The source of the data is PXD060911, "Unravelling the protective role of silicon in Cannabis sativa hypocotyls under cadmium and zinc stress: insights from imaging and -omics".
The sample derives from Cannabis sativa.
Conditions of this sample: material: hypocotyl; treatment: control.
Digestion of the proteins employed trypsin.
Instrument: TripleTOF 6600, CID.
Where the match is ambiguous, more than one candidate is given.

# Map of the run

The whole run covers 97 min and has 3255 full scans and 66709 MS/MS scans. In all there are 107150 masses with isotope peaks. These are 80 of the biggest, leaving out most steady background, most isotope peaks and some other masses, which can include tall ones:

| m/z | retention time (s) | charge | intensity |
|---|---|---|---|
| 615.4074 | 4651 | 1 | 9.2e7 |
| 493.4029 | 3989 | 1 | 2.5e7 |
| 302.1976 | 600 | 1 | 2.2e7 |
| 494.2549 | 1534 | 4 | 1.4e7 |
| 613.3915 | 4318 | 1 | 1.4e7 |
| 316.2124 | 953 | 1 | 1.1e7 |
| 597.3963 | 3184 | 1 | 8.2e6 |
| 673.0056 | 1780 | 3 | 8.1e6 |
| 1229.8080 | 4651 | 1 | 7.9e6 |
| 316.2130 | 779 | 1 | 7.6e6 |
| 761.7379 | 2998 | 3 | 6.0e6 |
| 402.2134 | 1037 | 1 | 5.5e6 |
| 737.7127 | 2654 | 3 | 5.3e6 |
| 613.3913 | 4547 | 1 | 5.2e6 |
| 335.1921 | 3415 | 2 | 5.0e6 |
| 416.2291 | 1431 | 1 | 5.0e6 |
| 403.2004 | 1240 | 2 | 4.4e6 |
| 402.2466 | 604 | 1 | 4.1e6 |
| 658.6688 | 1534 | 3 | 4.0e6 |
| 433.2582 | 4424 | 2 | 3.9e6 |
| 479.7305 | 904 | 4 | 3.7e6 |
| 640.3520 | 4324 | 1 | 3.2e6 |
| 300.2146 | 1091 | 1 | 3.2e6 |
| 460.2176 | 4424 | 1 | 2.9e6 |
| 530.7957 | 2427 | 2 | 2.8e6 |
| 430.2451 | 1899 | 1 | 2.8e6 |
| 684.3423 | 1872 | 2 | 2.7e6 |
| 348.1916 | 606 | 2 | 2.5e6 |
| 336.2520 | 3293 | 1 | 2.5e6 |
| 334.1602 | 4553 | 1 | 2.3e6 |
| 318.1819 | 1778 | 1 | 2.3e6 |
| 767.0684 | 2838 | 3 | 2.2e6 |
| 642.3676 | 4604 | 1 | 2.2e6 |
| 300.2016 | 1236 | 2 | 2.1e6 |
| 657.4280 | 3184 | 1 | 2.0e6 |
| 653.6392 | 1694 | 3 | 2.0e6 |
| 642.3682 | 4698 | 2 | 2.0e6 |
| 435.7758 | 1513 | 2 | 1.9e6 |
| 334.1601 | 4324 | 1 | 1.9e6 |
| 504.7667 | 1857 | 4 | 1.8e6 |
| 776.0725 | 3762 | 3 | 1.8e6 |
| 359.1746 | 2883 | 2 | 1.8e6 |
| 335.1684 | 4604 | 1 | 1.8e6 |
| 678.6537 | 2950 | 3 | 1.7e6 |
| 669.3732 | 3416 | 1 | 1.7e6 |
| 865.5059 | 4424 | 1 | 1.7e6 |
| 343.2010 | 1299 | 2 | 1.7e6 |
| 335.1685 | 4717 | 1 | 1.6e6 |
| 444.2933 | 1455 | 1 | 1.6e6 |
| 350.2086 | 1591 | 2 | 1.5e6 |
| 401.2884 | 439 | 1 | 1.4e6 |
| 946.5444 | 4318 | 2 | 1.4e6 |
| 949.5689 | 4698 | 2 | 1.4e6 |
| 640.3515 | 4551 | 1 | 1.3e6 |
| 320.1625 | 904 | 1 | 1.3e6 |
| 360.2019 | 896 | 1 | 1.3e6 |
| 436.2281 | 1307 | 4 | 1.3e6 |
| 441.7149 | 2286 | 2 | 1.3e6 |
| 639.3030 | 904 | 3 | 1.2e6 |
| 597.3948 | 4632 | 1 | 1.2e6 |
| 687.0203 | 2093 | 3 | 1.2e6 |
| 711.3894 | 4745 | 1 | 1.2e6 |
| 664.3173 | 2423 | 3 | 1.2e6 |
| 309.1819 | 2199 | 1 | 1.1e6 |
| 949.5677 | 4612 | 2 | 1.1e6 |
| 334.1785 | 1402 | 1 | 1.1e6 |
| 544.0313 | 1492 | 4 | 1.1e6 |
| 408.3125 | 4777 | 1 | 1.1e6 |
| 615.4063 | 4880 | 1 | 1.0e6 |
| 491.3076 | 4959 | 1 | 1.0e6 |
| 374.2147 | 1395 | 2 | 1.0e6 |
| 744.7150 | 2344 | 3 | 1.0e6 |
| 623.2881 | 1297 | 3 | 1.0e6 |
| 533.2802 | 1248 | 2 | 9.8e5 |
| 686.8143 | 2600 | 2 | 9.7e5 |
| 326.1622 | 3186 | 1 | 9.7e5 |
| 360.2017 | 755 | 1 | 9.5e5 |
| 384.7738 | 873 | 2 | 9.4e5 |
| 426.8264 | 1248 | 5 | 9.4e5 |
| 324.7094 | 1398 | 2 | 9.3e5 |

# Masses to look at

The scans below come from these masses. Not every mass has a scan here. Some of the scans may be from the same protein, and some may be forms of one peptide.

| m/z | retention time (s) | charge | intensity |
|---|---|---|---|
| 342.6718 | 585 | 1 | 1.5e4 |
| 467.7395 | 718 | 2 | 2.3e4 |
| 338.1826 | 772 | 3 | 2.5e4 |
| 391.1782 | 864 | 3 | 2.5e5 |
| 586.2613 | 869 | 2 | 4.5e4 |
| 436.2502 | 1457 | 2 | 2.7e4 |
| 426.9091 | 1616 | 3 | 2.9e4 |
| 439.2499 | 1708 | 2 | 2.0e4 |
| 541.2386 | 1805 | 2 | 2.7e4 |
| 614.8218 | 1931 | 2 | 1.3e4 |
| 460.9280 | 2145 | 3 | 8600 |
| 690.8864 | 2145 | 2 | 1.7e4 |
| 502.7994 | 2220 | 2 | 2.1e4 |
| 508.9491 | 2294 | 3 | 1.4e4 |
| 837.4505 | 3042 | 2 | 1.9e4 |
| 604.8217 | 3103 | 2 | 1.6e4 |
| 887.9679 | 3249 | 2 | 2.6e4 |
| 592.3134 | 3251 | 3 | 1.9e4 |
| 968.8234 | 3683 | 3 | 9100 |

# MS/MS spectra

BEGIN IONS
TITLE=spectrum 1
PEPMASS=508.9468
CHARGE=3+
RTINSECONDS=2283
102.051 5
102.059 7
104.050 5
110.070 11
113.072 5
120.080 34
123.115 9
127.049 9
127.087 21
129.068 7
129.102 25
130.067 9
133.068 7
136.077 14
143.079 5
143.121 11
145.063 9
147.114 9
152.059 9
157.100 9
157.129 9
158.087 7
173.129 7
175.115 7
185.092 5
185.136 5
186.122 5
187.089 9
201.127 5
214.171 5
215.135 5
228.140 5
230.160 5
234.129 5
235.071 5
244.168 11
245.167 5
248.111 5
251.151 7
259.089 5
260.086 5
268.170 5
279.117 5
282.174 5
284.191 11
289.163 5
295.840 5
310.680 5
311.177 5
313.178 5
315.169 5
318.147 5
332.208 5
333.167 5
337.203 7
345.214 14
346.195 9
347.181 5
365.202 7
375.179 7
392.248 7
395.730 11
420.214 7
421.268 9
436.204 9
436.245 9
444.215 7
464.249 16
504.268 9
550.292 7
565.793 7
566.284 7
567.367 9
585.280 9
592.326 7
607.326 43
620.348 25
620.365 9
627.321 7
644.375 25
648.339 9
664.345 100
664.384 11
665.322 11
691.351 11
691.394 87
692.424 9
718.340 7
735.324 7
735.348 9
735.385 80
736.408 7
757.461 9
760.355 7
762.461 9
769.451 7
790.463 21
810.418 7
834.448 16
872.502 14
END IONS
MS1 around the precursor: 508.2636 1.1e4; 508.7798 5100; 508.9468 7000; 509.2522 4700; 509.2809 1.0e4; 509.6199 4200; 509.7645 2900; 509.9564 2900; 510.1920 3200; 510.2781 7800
Annotation: 175.115 y1 +R; 550.292 y4 +EVF; 607.326 y5 +G; 664.345 y6 +G; 735.385 y7 +A; 834.448 y8 +V; 251.151 b2 +HI; 282.174 b5++ +NVV; 620.348 b6 +G; 310.680 b6++; 691.394 b7 +A; 346.195 b7++; 790.463 b8 +V; 395.730 b8++; 718.340 y7-NH3; 347.181 b3-H2O; 337.203 a3; 762.461 a8; 129.068 internal GA; 110.070 Imm-H; 120.080 Imm-F
What it could be:
1. HINVVGAVAGGEVFR, 0.99
Source protein: Pectinesterase inhibitor domain-containing protein (F8388_015161, A0A7J6ER20)

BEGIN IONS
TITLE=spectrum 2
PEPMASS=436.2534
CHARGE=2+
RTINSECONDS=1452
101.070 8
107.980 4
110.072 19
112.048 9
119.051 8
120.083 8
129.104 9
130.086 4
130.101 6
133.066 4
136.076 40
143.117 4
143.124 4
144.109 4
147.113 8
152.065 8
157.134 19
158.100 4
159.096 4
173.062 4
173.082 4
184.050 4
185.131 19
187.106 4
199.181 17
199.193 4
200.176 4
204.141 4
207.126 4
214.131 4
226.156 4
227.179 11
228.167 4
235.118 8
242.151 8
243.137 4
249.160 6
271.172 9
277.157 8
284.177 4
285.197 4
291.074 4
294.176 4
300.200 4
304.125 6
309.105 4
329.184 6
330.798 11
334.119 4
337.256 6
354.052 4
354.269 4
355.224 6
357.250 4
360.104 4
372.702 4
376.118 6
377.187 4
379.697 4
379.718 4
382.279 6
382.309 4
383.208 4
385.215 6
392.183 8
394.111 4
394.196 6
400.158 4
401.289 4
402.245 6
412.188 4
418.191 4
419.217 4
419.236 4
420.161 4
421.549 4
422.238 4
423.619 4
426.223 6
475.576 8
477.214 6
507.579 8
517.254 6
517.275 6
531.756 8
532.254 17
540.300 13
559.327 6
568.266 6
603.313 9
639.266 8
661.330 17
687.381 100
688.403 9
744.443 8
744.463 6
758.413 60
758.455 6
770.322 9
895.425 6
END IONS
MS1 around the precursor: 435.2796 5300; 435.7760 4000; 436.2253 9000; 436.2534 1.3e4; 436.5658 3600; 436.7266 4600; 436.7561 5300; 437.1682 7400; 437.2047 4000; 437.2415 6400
Annotation: 402.245 y3 +VQR; 517.275 y4 +D; 687.381 y6 +GL; 758.413 y7 +A; 379.718 y7++; 185.131 b2 +IA; 242.151 b3 +G; 385.215 y3-NH3; 157.134 a2; 101.070 Imm-Q
What it could be:
1. IAGLDVQR, 0.40
Source protein: Heat shock 70 kDa protein, mitochondrial (A0A803Q0F8), if the peptide is right

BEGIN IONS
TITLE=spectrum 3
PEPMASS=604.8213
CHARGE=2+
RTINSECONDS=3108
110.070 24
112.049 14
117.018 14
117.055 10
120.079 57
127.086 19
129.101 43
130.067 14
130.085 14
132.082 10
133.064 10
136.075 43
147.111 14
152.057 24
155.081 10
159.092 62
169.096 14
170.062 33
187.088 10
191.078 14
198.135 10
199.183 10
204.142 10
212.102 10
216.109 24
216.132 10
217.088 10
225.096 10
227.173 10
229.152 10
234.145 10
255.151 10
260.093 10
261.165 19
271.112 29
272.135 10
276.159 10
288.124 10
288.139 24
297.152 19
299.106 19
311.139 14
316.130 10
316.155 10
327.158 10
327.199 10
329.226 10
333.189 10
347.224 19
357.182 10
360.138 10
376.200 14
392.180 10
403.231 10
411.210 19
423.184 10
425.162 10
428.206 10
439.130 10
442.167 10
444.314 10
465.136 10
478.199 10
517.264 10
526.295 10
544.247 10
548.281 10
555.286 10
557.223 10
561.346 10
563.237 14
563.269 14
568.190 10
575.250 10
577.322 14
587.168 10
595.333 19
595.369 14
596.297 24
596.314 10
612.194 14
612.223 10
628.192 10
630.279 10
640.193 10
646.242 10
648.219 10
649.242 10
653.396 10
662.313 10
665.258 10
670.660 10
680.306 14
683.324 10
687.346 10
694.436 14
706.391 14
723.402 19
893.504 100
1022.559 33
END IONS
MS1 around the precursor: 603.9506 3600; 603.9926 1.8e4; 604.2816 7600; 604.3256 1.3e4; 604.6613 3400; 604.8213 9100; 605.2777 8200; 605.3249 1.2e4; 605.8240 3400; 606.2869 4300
Annotation: 147.111 y1 +K; 234.145 y2 +S; 347.224 y3 +L; 723.402 y6 +QTF; 893.504 y8 +GL; 1022.559 y9 +E; 316.130 b2 +WE; 129.101 y1-H2O; 130.085 y1-NH3; 216.132 y2-H2O; 706.391 y6-NH3; 288.139 a2; 596.314 p-NH3++; 120.079 Imm-F; 159.092 Imm-W
What it could be:
1. WEGLQTFLSK, 0.85
Source protein: Carboxypeptidase (LOC115700600, A0A803QMR6)

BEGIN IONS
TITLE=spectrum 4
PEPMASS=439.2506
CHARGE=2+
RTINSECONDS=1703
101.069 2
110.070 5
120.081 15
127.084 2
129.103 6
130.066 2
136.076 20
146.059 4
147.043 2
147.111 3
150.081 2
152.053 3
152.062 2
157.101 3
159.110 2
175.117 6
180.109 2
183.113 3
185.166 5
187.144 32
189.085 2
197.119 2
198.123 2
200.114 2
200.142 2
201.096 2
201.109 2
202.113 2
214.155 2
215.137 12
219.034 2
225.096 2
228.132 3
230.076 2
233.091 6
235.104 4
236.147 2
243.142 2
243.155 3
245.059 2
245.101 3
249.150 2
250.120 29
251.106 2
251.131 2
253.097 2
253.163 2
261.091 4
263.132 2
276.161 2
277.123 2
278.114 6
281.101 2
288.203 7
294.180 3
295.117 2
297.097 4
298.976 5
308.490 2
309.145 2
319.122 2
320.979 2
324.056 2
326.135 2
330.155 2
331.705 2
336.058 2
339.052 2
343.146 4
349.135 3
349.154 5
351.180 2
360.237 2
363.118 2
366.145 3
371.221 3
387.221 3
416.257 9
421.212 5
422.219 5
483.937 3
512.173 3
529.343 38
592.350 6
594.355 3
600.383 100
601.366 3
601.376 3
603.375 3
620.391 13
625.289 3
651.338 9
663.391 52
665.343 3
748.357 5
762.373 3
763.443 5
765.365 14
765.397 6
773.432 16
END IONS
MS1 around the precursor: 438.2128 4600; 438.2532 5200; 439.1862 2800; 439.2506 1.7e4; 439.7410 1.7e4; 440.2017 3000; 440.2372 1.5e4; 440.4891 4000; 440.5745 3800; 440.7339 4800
Annotation: 175.117 y1 +R; 288.203 y2 +L; 416.257 y3 +Q; 529.343 y4 +L; 600.383 y5 +A; 763.443 y6 +Y; 278.114 b2 +NY; 349.154 b3 +A; 261.091 b2-NH3; 250.120 a2; 101.069 Imm-Q; 136.076 Imm-Y
What it could be:
1. NYALQLR, 0.90
Source protein: Peroxidase (A0A803QC76)

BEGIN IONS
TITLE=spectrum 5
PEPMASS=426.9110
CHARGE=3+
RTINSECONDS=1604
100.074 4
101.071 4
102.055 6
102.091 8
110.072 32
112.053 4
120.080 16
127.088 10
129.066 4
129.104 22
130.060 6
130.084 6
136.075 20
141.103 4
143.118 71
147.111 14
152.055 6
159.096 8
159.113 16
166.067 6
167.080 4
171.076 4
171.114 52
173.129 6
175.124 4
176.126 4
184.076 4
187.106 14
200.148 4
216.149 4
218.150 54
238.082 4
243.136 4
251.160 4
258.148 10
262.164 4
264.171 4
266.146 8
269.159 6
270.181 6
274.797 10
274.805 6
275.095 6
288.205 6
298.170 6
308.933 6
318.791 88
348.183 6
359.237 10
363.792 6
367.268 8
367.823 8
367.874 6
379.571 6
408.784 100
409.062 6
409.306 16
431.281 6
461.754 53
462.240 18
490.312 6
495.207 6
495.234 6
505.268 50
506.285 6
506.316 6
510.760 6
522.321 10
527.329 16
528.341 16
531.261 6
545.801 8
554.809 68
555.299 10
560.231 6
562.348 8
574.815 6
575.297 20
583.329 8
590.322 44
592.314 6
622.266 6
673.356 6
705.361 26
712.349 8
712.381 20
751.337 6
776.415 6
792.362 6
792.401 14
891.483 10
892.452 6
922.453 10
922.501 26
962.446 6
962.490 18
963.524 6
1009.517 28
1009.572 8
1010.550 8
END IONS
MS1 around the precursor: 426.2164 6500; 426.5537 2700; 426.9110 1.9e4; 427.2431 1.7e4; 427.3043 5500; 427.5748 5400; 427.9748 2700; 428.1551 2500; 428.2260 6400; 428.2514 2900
Annotation: 147.111 y1 +K; 218.150 y2 +A; 575.297 y5 +LED; 712.349 y6 +H; 922.501 y8 +PL; 461.754 y8++; 1009.517 y9 +S; 505.268 y9++; 554.809 y10++ +V; 590.322 y11++ +A; 171.114 b2 +VA; 270.181 b3 +V; 130.084 y1-NH3; 545.801 y10-H2O++; 143.118 a2; 705.361 internal PLHLED; 102.055 Imm-E; 110.072 Imm-H
What it could be:
1. VAVSPLHLEDAK, 0.99
Source protein: Ferredoxin--NADP reductase, chloroplastic (LOC115697214, A0A803QE62)

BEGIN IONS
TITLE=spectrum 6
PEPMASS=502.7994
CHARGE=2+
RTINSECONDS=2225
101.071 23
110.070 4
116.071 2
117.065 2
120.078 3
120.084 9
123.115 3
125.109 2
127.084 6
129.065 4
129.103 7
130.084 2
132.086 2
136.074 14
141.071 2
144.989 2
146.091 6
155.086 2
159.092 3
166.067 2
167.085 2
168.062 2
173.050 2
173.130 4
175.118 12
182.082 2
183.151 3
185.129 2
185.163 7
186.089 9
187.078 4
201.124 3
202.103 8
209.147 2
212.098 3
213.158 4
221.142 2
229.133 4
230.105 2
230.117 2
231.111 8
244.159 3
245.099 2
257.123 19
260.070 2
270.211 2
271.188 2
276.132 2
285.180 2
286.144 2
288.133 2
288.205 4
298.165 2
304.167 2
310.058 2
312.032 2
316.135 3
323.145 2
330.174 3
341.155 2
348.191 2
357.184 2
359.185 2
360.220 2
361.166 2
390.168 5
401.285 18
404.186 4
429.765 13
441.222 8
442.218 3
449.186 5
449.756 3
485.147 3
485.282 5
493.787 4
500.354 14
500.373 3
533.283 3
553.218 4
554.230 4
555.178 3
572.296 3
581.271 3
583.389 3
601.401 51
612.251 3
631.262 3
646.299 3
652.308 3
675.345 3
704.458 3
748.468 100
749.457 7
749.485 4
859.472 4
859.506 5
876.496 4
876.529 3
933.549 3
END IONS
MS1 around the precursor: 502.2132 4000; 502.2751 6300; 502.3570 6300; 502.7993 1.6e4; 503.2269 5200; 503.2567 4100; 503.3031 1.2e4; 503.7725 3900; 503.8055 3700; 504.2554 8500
Annotation: 175.118 y1 +R; 288.205 y2 +I; 401.285 y3 +L; 500.354 y4 +V; 601.401 y5 +T; 748.468 y6 +F; 876.529 y7 +Q; 933.549 y8 +G; 129.065 b2 +AG; 257.123 b3 +Q; 404.186 b4 +F; 583.389 y5-H2O; 859.506 y7-NH3; 429.765 y7-H2O++; 101.071 a2; 229.133 a3; 493.787 p-H2O++; 185.163 internal VL-CO; 201.124 internal TV; 213.158 internal VL; 276.132 internal QF; 348.191 internal FTV
What it could be:
1. AGQFTVLIR, 0.99
Source protein: FAS1 domain-containing protein (F8388_009656, A0A7J6HAP3)

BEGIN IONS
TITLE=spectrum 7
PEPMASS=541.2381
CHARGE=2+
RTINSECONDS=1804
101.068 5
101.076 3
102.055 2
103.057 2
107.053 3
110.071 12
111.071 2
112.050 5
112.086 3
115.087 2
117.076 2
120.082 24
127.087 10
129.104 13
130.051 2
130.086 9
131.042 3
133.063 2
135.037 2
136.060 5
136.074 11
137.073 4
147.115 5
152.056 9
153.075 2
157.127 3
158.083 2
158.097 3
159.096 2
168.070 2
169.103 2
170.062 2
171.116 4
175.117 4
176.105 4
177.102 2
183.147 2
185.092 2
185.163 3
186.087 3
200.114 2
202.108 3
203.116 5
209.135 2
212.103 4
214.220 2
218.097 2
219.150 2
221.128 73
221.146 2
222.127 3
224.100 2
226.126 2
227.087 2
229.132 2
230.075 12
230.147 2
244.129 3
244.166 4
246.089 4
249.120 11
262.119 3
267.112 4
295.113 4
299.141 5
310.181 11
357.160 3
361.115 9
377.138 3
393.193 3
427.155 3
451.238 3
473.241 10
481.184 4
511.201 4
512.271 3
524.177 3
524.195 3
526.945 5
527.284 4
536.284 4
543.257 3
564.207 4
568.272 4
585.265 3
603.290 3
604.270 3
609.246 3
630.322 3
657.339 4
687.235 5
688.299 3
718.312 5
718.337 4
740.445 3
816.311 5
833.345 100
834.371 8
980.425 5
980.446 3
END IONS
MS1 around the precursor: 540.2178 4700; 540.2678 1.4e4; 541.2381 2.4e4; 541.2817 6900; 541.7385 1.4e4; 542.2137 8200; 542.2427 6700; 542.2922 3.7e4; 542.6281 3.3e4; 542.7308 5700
Annotation: 147.115 y1 +K; 310.181 y2 +Y; 473.241 y3 +Y; 604.270 y4 +M; 718.312 y5 +N; 833.345 y6 +D; 980.425 y7 +F; 249.120 b2 +TF; 609.246 b5 +DNM; 129.104 y1-H2O; 130.086 y1-NH3; 816.311 y6-NH3; 221.128 a2; 295.113 internal MY; 120.082 Imm-F; 136.074 Imm-Y
What it could be:
1. TFDNMYYK, 0.99
Source protein: Peroxidase (A0A803PEE8)

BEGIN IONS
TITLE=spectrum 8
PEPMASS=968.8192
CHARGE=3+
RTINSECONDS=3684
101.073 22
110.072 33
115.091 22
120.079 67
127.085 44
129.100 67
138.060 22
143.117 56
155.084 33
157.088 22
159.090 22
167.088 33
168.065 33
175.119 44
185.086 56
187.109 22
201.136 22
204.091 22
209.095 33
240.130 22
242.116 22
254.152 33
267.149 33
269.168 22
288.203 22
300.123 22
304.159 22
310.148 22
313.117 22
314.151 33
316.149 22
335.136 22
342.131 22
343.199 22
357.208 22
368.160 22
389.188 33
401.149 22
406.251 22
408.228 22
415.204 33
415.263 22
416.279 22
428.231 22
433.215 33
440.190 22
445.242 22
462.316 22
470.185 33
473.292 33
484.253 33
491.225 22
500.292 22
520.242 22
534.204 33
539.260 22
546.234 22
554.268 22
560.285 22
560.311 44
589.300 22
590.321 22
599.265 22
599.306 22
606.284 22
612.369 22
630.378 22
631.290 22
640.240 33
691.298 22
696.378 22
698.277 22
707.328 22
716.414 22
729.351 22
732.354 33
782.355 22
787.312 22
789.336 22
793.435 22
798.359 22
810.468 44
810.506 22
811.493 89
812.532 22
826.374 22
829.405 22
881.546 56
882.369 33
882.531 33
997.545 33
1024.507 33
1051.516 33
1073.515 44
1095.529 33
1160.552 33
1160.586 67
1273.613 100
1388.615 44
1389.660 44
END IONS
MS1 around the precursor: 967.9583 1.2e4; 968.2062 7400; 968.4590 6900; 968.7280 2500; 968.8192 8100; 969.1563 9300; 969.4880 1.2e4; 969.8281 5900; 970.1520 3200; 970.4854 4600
Annotation: 175.119 y1 +R; 473.292 y5; 560.311 y6 +S; 1073.515 y10; 1160.552 y11 +S; 1273.613 y12 +L; 1051.516 y20++; 143.117 a2; 110.072 Imm-H; 120.079 Imm-F
What it could be:
1. GILPSFTSPDSLTSIDLSDNHFSGGLAR, 0.90
Source protein: Leucine-rich repeat-containing N-terminal plant-type domain-containing protein (F8388_021072, A0A7J6FRS4)

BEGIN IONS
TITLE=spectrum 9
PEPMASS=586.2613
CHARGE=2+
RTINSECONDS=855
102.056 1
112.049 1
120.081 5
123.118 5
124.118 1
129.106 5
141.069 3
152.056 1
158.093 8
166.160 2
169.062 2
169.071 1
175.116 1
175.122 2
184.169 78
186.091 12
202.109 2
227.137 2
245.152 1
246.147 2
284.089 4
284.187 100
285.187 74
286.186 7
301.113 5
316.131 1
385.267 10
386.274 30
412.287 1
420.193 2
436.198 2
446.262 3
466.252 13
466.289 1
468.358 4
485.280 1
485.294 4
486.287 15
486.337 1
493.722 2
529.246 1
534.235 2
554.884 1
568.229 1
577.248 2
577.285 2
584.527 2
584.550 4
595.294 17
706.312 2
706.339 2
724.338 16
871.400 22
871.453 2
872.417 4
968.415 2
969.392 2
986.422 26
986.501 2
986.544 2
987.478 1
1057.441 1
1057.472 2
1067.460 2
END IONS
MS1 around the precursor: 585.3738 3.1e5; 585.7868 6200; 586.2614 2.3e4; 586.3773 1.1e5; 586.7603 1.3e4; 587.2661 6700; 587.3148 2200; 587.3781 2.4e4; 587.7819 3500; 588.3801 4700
Annotation: 175.116 y1 +R; 466.252 y4 +GPH; 595.294 y5 +E; 724.338 y6 +E; 871.400 y7 +F; 436.198 y7++; 986.422 y8 +D; 493.722 y8++; 1057.472 y9 +A; 529.246 y9++; 186.091 b2 +NA; 301.113 b3 +D; 577.285 y5-H2O; 706.339 y6-H2O; 968.415 y8-H2O; 969.392 y8-NH3; 169.062 b2-NH3; 284.089 b3-NH3; 158.093 a2; 577.248 p-H2O++; 102.056 Imm-E; 120.081 Imm-F
What it could be:
1. NADFEEGPHR, 0.99
Source protein: DUF642 domain-containing protein (A0AB40E9M6)

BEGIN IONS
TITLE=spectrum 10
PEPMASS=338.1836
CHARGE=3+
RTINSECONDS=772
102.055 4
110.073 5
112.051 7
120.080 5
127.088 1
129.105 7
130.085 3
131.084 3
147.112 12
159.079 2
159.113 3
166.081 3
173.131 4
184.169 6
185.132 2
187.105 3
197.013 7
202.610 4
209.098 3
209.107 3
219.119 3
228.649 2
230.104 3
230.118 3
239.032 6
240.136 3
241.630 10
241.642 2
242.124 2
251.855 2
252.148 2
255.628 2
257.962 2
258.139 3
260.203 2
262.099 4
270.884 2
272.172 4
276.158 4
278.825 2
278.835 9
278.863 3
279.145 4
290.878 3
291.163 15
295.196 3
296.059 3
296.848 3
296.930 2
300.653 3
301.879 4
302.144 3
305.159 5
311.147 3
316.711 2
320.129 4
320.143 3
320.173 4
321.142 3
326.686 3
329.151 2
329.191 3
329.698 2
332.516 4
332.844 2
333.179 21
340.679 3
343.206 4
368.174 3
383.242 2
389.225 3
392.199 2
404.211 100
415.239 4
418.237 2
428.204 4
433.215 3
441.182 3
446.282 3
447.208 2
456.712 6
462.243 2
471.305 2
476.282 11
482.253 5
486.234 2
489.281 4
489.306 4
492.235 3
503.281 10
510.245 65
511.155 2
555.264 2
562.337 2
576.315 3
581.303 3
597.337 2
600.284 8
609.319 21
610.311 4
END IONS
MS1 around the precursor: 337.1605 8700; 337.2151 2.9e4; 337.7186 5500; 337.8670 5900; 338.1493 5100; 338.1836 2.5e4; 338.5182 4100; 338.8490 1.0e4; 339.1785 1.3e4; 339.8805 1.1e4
Annotation: 147.112 y1 +K; 276.158 y2 +E; 333.179 y3 +G; 404.211 y4 +A; 202.610 y4++; 503.281 y5 +V; 252.148 y5++; 209.107 b2 +AH; 510.245 b5 +GPF; 255.628 b5++; 609.319 b6 +V; 305.159 b6++; 340.679 b7++ +A; 130.085 y1-NH3; 462.243 y9-H2O++; 492.235 b5-H2O; 482.253 a5; 102.055 Imm-E; 110.073 Imm-H; 120.080 Imm-F
What it could be:
1. AHGPFVAGEK, 0.60
Source protein: Transportin-1 (A0A803NJS9), if the peptide is right

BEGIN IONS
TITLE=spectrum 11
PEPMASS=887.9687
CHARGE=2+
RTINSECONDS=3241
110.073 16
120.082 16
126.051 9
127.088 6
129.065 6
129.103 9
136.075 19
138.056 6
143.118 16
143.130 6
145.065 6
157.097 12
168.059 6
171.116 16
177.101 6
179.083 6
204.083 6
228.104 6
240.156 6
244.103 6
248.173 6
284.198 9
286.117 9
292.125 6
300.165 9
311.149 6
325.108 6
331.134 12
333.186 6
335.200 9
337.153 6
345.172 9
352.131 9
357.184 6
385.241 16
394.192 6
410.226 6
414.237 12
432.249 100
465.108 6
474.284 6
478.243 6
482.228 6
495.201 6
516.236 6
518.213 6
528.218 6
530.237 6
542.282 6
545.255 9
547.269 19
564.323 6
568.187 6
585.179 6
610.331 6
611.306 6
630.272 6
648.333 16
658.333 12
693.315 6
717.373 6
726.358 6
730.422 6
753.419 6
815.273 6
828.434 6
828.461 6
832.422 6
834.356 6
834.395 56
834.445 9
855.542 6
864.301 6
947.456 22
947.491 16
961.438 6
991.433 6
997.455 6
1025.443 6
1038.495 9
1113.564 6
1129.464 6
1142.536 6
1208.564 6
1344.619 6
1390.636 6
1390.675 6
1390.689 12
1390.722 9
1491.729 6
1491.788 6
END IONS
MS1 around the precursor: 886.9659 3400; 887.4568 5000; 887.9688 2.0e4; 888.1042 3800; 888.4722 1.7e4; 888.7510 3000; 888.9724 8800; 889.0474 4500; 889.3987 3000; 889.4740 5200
Annotation: 432.249 y4; 547.269 y5 +D; 834.395 y7 +WT; 947.491 y8 +L; 1390.689 y12; 1491.729 y13 +T; 284.198 b3 +GIL; 385.241 b4 +T; 828.434 b8; 129.103 y1-H2O; 414.237 y4-H2O; 530.237 y5-NH3; 143.118 a2
What it could be:
1. GILTSDQLLWTDPSTK, 0.90
Source protein: Peroxidase (G4B88_002222, A0A7J6FYU9)

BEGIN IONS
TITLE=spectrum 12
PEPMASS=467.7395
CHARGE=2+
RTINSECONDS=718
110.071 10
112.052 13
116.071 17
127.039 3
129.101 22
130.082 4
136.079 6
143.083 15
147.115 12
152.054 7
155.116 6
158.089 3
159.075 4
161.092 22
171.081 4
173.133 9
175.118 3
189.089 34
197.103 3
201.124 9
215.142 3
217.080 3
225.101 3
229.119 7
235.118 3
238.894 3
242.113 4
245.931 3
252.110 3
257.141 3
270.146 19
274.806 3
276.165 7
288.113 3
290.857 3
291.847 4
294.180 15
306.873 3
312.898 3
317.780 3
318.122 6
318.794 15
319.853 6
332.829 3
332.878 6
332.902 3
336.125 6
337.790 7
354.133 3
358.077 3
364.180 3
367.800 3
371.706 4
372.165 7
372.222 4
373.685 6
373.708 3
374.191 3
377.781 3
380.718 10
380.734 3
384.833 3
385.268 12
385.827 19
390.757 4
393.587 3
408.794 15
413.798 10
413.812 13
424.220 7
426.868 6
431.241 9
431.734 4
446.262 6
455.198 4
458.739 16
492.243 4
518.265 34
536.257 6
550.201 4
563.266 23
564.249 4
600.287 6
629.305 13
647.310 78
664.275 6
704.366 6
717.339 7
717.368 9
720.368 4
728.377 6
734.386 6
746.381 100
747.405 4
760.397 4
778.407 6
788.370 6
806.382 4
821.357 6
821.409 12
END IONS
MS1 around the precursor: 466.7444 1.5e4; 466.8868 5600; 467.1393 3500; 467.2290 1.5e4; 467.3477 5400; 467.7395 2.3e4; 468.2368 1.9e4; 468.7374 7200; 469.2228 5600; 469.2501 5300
Annotation: 147.115 y1 +K; 294.180 y2 +F; 431.241 y3 +H; 518.265 y4 +S; 647.310 y5 +E; 746.381 y6 +V; 424.220 y7++ +T; 189.089 b2 +ST; 788.370 b7; 129.101 y1-H2O; 629.305 y5-H2O; 728.377 y6-H2O; 270.146 b3-H2O; 161.092 a2; 197.103 internal SH-CO; 201.124 internal TV; 225.101 internal SH; 229.119 internal VE; 372.165 internal SHF; 110.071 Imm-H
What it could be:
1. STVESHFK, 0.99
Source protein: Peroxidase (G4B88_002222, A0A7J6FYU9)

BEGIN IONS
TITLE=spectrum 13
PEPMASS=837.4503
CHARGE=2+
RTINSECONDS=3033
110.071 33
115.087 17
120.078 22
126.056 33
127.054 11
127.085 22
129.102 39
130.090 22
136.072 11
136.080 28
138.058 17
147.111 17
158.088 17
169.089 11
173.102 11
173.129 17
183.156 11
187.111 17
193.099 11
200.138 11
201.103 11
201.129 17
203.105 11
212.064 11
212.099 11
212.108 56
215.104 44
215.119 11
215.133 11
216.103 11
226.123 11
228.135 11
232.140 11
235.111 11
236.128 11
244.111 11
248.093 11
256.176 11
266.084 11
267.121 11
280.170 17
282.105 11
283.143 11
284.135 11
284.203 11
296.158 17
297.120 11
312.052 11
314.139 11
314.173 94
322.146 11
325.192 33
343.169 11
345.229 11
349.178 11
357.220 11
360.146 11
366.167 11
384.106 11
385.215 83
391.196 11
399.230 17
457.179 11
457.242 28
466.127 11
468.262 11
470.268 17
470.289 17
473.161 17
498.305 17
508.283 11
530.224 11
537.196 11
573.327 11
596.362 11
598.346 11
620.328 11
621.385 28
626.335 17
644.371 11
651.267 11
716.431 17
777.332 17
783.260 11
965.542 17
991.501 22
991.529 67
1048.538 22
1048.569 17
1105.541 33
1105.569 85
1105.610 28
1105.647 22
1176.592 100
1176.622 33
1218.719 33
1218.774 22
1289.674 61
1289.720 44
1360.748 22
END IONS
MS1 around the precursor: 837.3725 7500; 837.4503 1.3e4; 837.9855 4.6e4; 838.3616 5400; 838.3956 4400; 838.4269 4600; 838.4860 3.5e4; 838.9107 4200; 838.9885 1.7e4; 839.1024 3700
Annotation: 232.140 y2 +GR; 345.229 y3 +L; 573.327 y5 +VE; 644.371 y6 +A; 991.529 y9 +PSY; 1048.538 y10 +G; 1105.569 y11 +G; 1176.592 y12 +A; 1289.674 y13 +L; 1360.748 y14 +A; 215.104 b2 +DV; 314.173 b3 +V; 385.215 b4 +A; 457.242 y4-NH3; 296.158 b3-H2O; 187.111 a2; 283.143 internal AGGP
What it could be:
1. DVVALAGGPSYAVELGR, 0.99
Source protein: Peroxidase (A0A803PEE8)

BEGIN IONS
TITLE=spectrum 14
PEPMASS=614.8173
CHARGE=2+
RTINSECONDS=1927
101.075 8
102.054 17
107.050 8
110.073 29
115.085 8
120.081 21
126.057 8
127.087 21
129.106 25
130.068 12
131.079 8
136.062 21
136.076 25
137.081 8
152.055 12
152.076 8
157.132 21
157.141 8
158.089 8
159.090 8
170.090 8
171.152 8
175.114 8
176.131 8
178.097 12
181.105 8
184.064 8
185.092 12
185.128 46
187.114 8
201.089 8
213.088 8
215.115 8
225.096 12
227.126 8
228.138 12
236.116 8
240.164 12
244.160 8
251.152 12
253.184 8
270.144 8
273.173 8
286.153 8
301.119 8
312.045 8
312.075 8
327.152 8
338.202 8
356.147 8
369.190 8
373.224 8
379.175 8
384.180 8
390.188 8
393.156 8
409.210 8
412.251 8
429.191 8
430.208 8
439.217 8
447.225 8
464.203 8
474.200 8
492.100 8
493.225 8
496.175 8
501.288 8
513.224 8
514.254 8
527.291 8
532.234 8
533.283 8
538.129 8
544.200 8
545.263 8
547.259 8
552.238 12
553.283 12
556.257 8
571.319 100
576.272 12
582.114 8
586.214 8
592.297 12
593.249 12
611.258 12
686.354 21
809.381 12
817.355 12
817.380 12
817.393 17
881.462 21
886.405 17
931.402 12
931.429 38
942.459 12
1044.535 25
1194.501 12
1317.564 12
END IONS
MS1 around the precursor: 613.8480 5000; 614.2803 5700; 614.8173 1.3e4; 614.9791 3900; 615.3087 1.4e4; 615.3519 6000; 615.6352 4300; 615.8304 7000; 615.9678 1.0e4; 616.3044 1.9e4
Annotation: 373.224 y3 +TPR; 571.319 y5 +PT; 686.354 y6 +D; 817.393 y7 +M; 931.429 y8 +N; 1044.535 y9 +I; 185.128 b2 +IA; 412.251 b4 +IN; 158.089 y1-NH3; 514.254 y9-NH3++; 157.132 a2; 474.200 internal INMD
What it could be:
1. IAINMDPTTPR, 0.90
Source protein: Peroxidase (A0A803QC76)

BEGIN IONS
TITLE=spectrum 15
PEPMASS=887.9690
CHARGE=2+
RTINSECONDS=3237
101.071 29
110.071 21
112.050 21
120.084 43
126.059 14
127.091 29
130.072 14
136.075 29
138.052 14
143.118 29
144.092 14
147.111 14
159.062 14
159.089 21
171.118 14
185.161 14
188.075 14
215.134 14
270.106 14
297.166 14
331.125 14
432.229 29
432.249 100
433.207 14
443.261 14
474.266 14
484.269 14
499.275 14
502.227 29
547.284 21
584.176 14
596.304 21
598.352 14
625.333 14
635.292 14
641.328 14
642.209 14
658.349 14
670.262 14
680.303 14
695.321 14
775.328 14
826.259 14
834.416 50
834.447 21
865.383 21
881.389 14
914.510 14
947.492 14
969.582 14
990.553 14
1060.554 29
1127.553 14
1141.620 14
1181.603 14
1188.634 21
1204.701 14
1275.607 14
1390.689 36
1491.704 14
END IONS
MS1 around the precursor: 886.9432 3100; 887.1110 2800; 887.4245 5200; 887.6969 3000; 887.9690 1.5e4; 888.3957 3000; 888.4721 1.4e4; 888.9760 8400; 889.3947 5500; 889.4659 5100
The same precursor as scan 11 and at about the same time. The peaks in common include that scan's y4, y8, y12 and y13.
Annotation: 147.111 y1 +K; 432.249 y4 +PST; 947.492 y8; 1060.554 y9 +L; 1188.634 y10 +Q; 1390.689 y12 +SD; 1491.704 y13 +T; 143.118 a2; 331.125 internal SDQ; 101.071 Imm-Q; 159.089 Imm-W
What it could be:
1. GILTSDQLLWTDPSTK, 0.90
Source protein: Peroxidase (G4B88_002222, A0A7J6FYU9)

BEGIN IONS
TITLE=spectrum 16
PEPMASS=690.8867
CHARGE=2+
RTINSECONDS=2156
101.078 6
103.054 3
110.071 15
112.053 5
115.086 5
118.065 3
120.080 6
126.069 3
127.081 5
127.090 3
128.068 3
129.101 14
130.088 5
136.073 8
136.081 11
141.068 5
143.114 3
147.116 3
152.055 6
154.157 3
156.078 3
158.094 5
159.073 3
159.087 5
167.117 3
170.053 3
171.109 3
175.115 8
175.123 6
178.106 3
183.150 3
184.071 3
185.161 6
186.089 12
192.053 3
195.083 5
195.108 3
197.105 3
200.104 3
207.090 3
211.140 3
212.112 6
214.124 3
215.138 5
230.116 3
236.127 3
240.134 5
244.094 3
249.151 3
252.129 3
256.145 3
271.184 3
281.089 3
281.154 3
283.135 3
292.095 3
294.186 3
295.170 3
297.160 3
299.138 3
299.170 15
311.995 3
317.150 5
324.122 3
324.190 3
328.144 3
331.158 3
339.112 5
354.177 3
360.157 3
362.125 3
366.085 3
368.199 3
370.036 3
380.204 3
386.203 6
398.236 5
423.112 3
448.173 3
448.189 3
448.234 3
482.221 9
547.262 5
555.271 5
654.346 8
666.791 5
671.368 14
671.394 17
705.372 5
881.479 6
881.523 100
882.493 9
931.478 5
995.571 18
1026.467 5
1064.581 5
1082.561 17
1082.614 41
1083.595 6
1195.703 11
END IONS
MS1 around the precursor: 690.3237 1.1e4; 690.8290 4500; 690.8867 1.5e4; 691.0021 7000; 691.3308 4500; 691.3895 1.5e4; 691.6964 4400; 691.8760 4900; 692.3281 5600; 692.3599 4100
Annotation: 175.123 y1 +R; 671.394 y6; 881.523 y8 +PL; 995.571 y9 +N; 1082.614 y10 +S; 1195.703 y11 +L; 186.089 b2 +NA; 299.170 b3 +L; 386.203 b4 +S; 654.346 y6-NH3; 1064.581 y10-H2O; 368.199 b4-H2O; 158.094 a2; 271.184 a3; 299.138 internal SNP
What it could be:
1. NALSNPLPNTLAR, 0.90
Source protein: Leucine-rich repeat-containing N-terminal plant-type domain-containing protein (F8388_021072, A0A7J6FRS4)

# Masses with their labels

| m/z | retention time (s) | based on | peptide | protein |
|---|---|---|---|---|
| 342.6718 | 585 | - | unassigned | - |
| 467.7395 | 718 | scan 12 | STVESHFK | Peroxidase (A0A7J6FYU9) |
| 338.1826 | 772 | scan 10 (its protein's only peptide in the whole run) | AHGPFVAGEK (uncertain) | Transportin-1 (A0A803NJS9), if the peptide is right (rests on one peptide) |
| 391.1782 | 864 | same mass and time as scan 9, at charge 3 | NADFEEGPHR | DUF642 domain-containing protein (A0AB40E9M6) |
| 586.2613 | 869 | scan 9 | NADFEEGPHR | DUF642 domain-containing protein (A0AB40E9M6) |
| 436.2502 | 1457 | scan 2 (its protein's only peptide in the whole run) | IAGLDVQR (only a guess) | Heat shock 70 kDa protein, mitochondrial (A0A803Q0F8), if the peptide is right (rests on one peptide) |
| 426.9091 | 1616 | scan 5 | VAVSPLHLEDAK | Ferredoxin--NADP reductase, chloroplastic (A0A803QE62) |
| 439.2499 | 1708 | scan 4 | NYALQLR | Peroxidase (A0A803QC76) |
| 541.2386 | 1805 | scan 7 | TFDNMYYK | Peroxidase (A0A803PEE8) |
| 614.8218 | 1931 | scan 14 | IAINMDPTTPR | Peroxidase (A0A803QC76) |
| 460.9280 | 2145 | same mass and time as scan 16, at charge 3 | NALSNPLPNTLAR | Leucine-rich repeat-containing N-terminal plant-type domain-containing protein (A0A7J6FRS4) |
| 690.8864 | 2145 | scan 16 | NALSNPLPNTLAR | Leucine-rich repeat-containing N-terminal plant-type domain-containing protein (A0A7J6FRS4) |
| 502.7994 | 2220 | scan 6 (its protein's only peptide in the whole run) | AGQFTVLIR | FAS1 domain-containing protein (A0A7J6HAP3) (rests on one peptide) |
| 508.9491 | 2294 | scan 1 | HINVVGAVAGGEVFR | Pectinesterase inhibitor domain-containing protein (A0A7J6ER20) |
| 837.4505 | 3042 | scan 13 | DVVALAGGPSYAVELGR | Peroxidase (A0A803PEE8) |
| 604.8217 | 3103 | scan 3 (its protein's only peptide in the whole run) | WEGLQTFLSK | Carboxypeptidase (A0A803QMR6) (rests on one peptide) |
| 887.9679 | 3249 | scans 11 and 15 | GILTSDQLLWTDPSTK | Peroxidase (A0A7J6FYU9) |
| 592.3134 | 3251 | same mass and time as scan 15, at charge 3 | GILTSDQLLWTDPSTK | Peroxidase (A0A7J6FYU9) |
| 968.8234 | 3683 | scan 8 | GILPSFTSPDSLTSIDLSDNHFSGGLAR | Leucine-rich repeat-containing N-terminal plant-type domain-containing protein (A0A7J6FRS4) |

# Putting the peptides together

- Scans 4 and 14: 2 peptides of Peroxidase (A0A803QC76). These scans cover residues 232-238 and 249-259 of its 334 residues.
- Scans 7 and 13: 2 peptides of Peroxidase (A0A803PEE8). These scans cover residues 186-202 and 302-309 of its 376 residues.
- Scans 8 and 16: 2 peptides of Leucine-rich repeat-containing N-terminal plant-type domain-containing protein (F8388_021072, A0A7J6FRS4). These scans cover residues 309-321 and 362-389 of its 593 residues.
- Scans 11, 12 and 15: 2 peptides of Peroxidase (G4B88_002222, A0A7J6FYU9). These scans cover residues 47-54 and 263-278 of its 323 residues.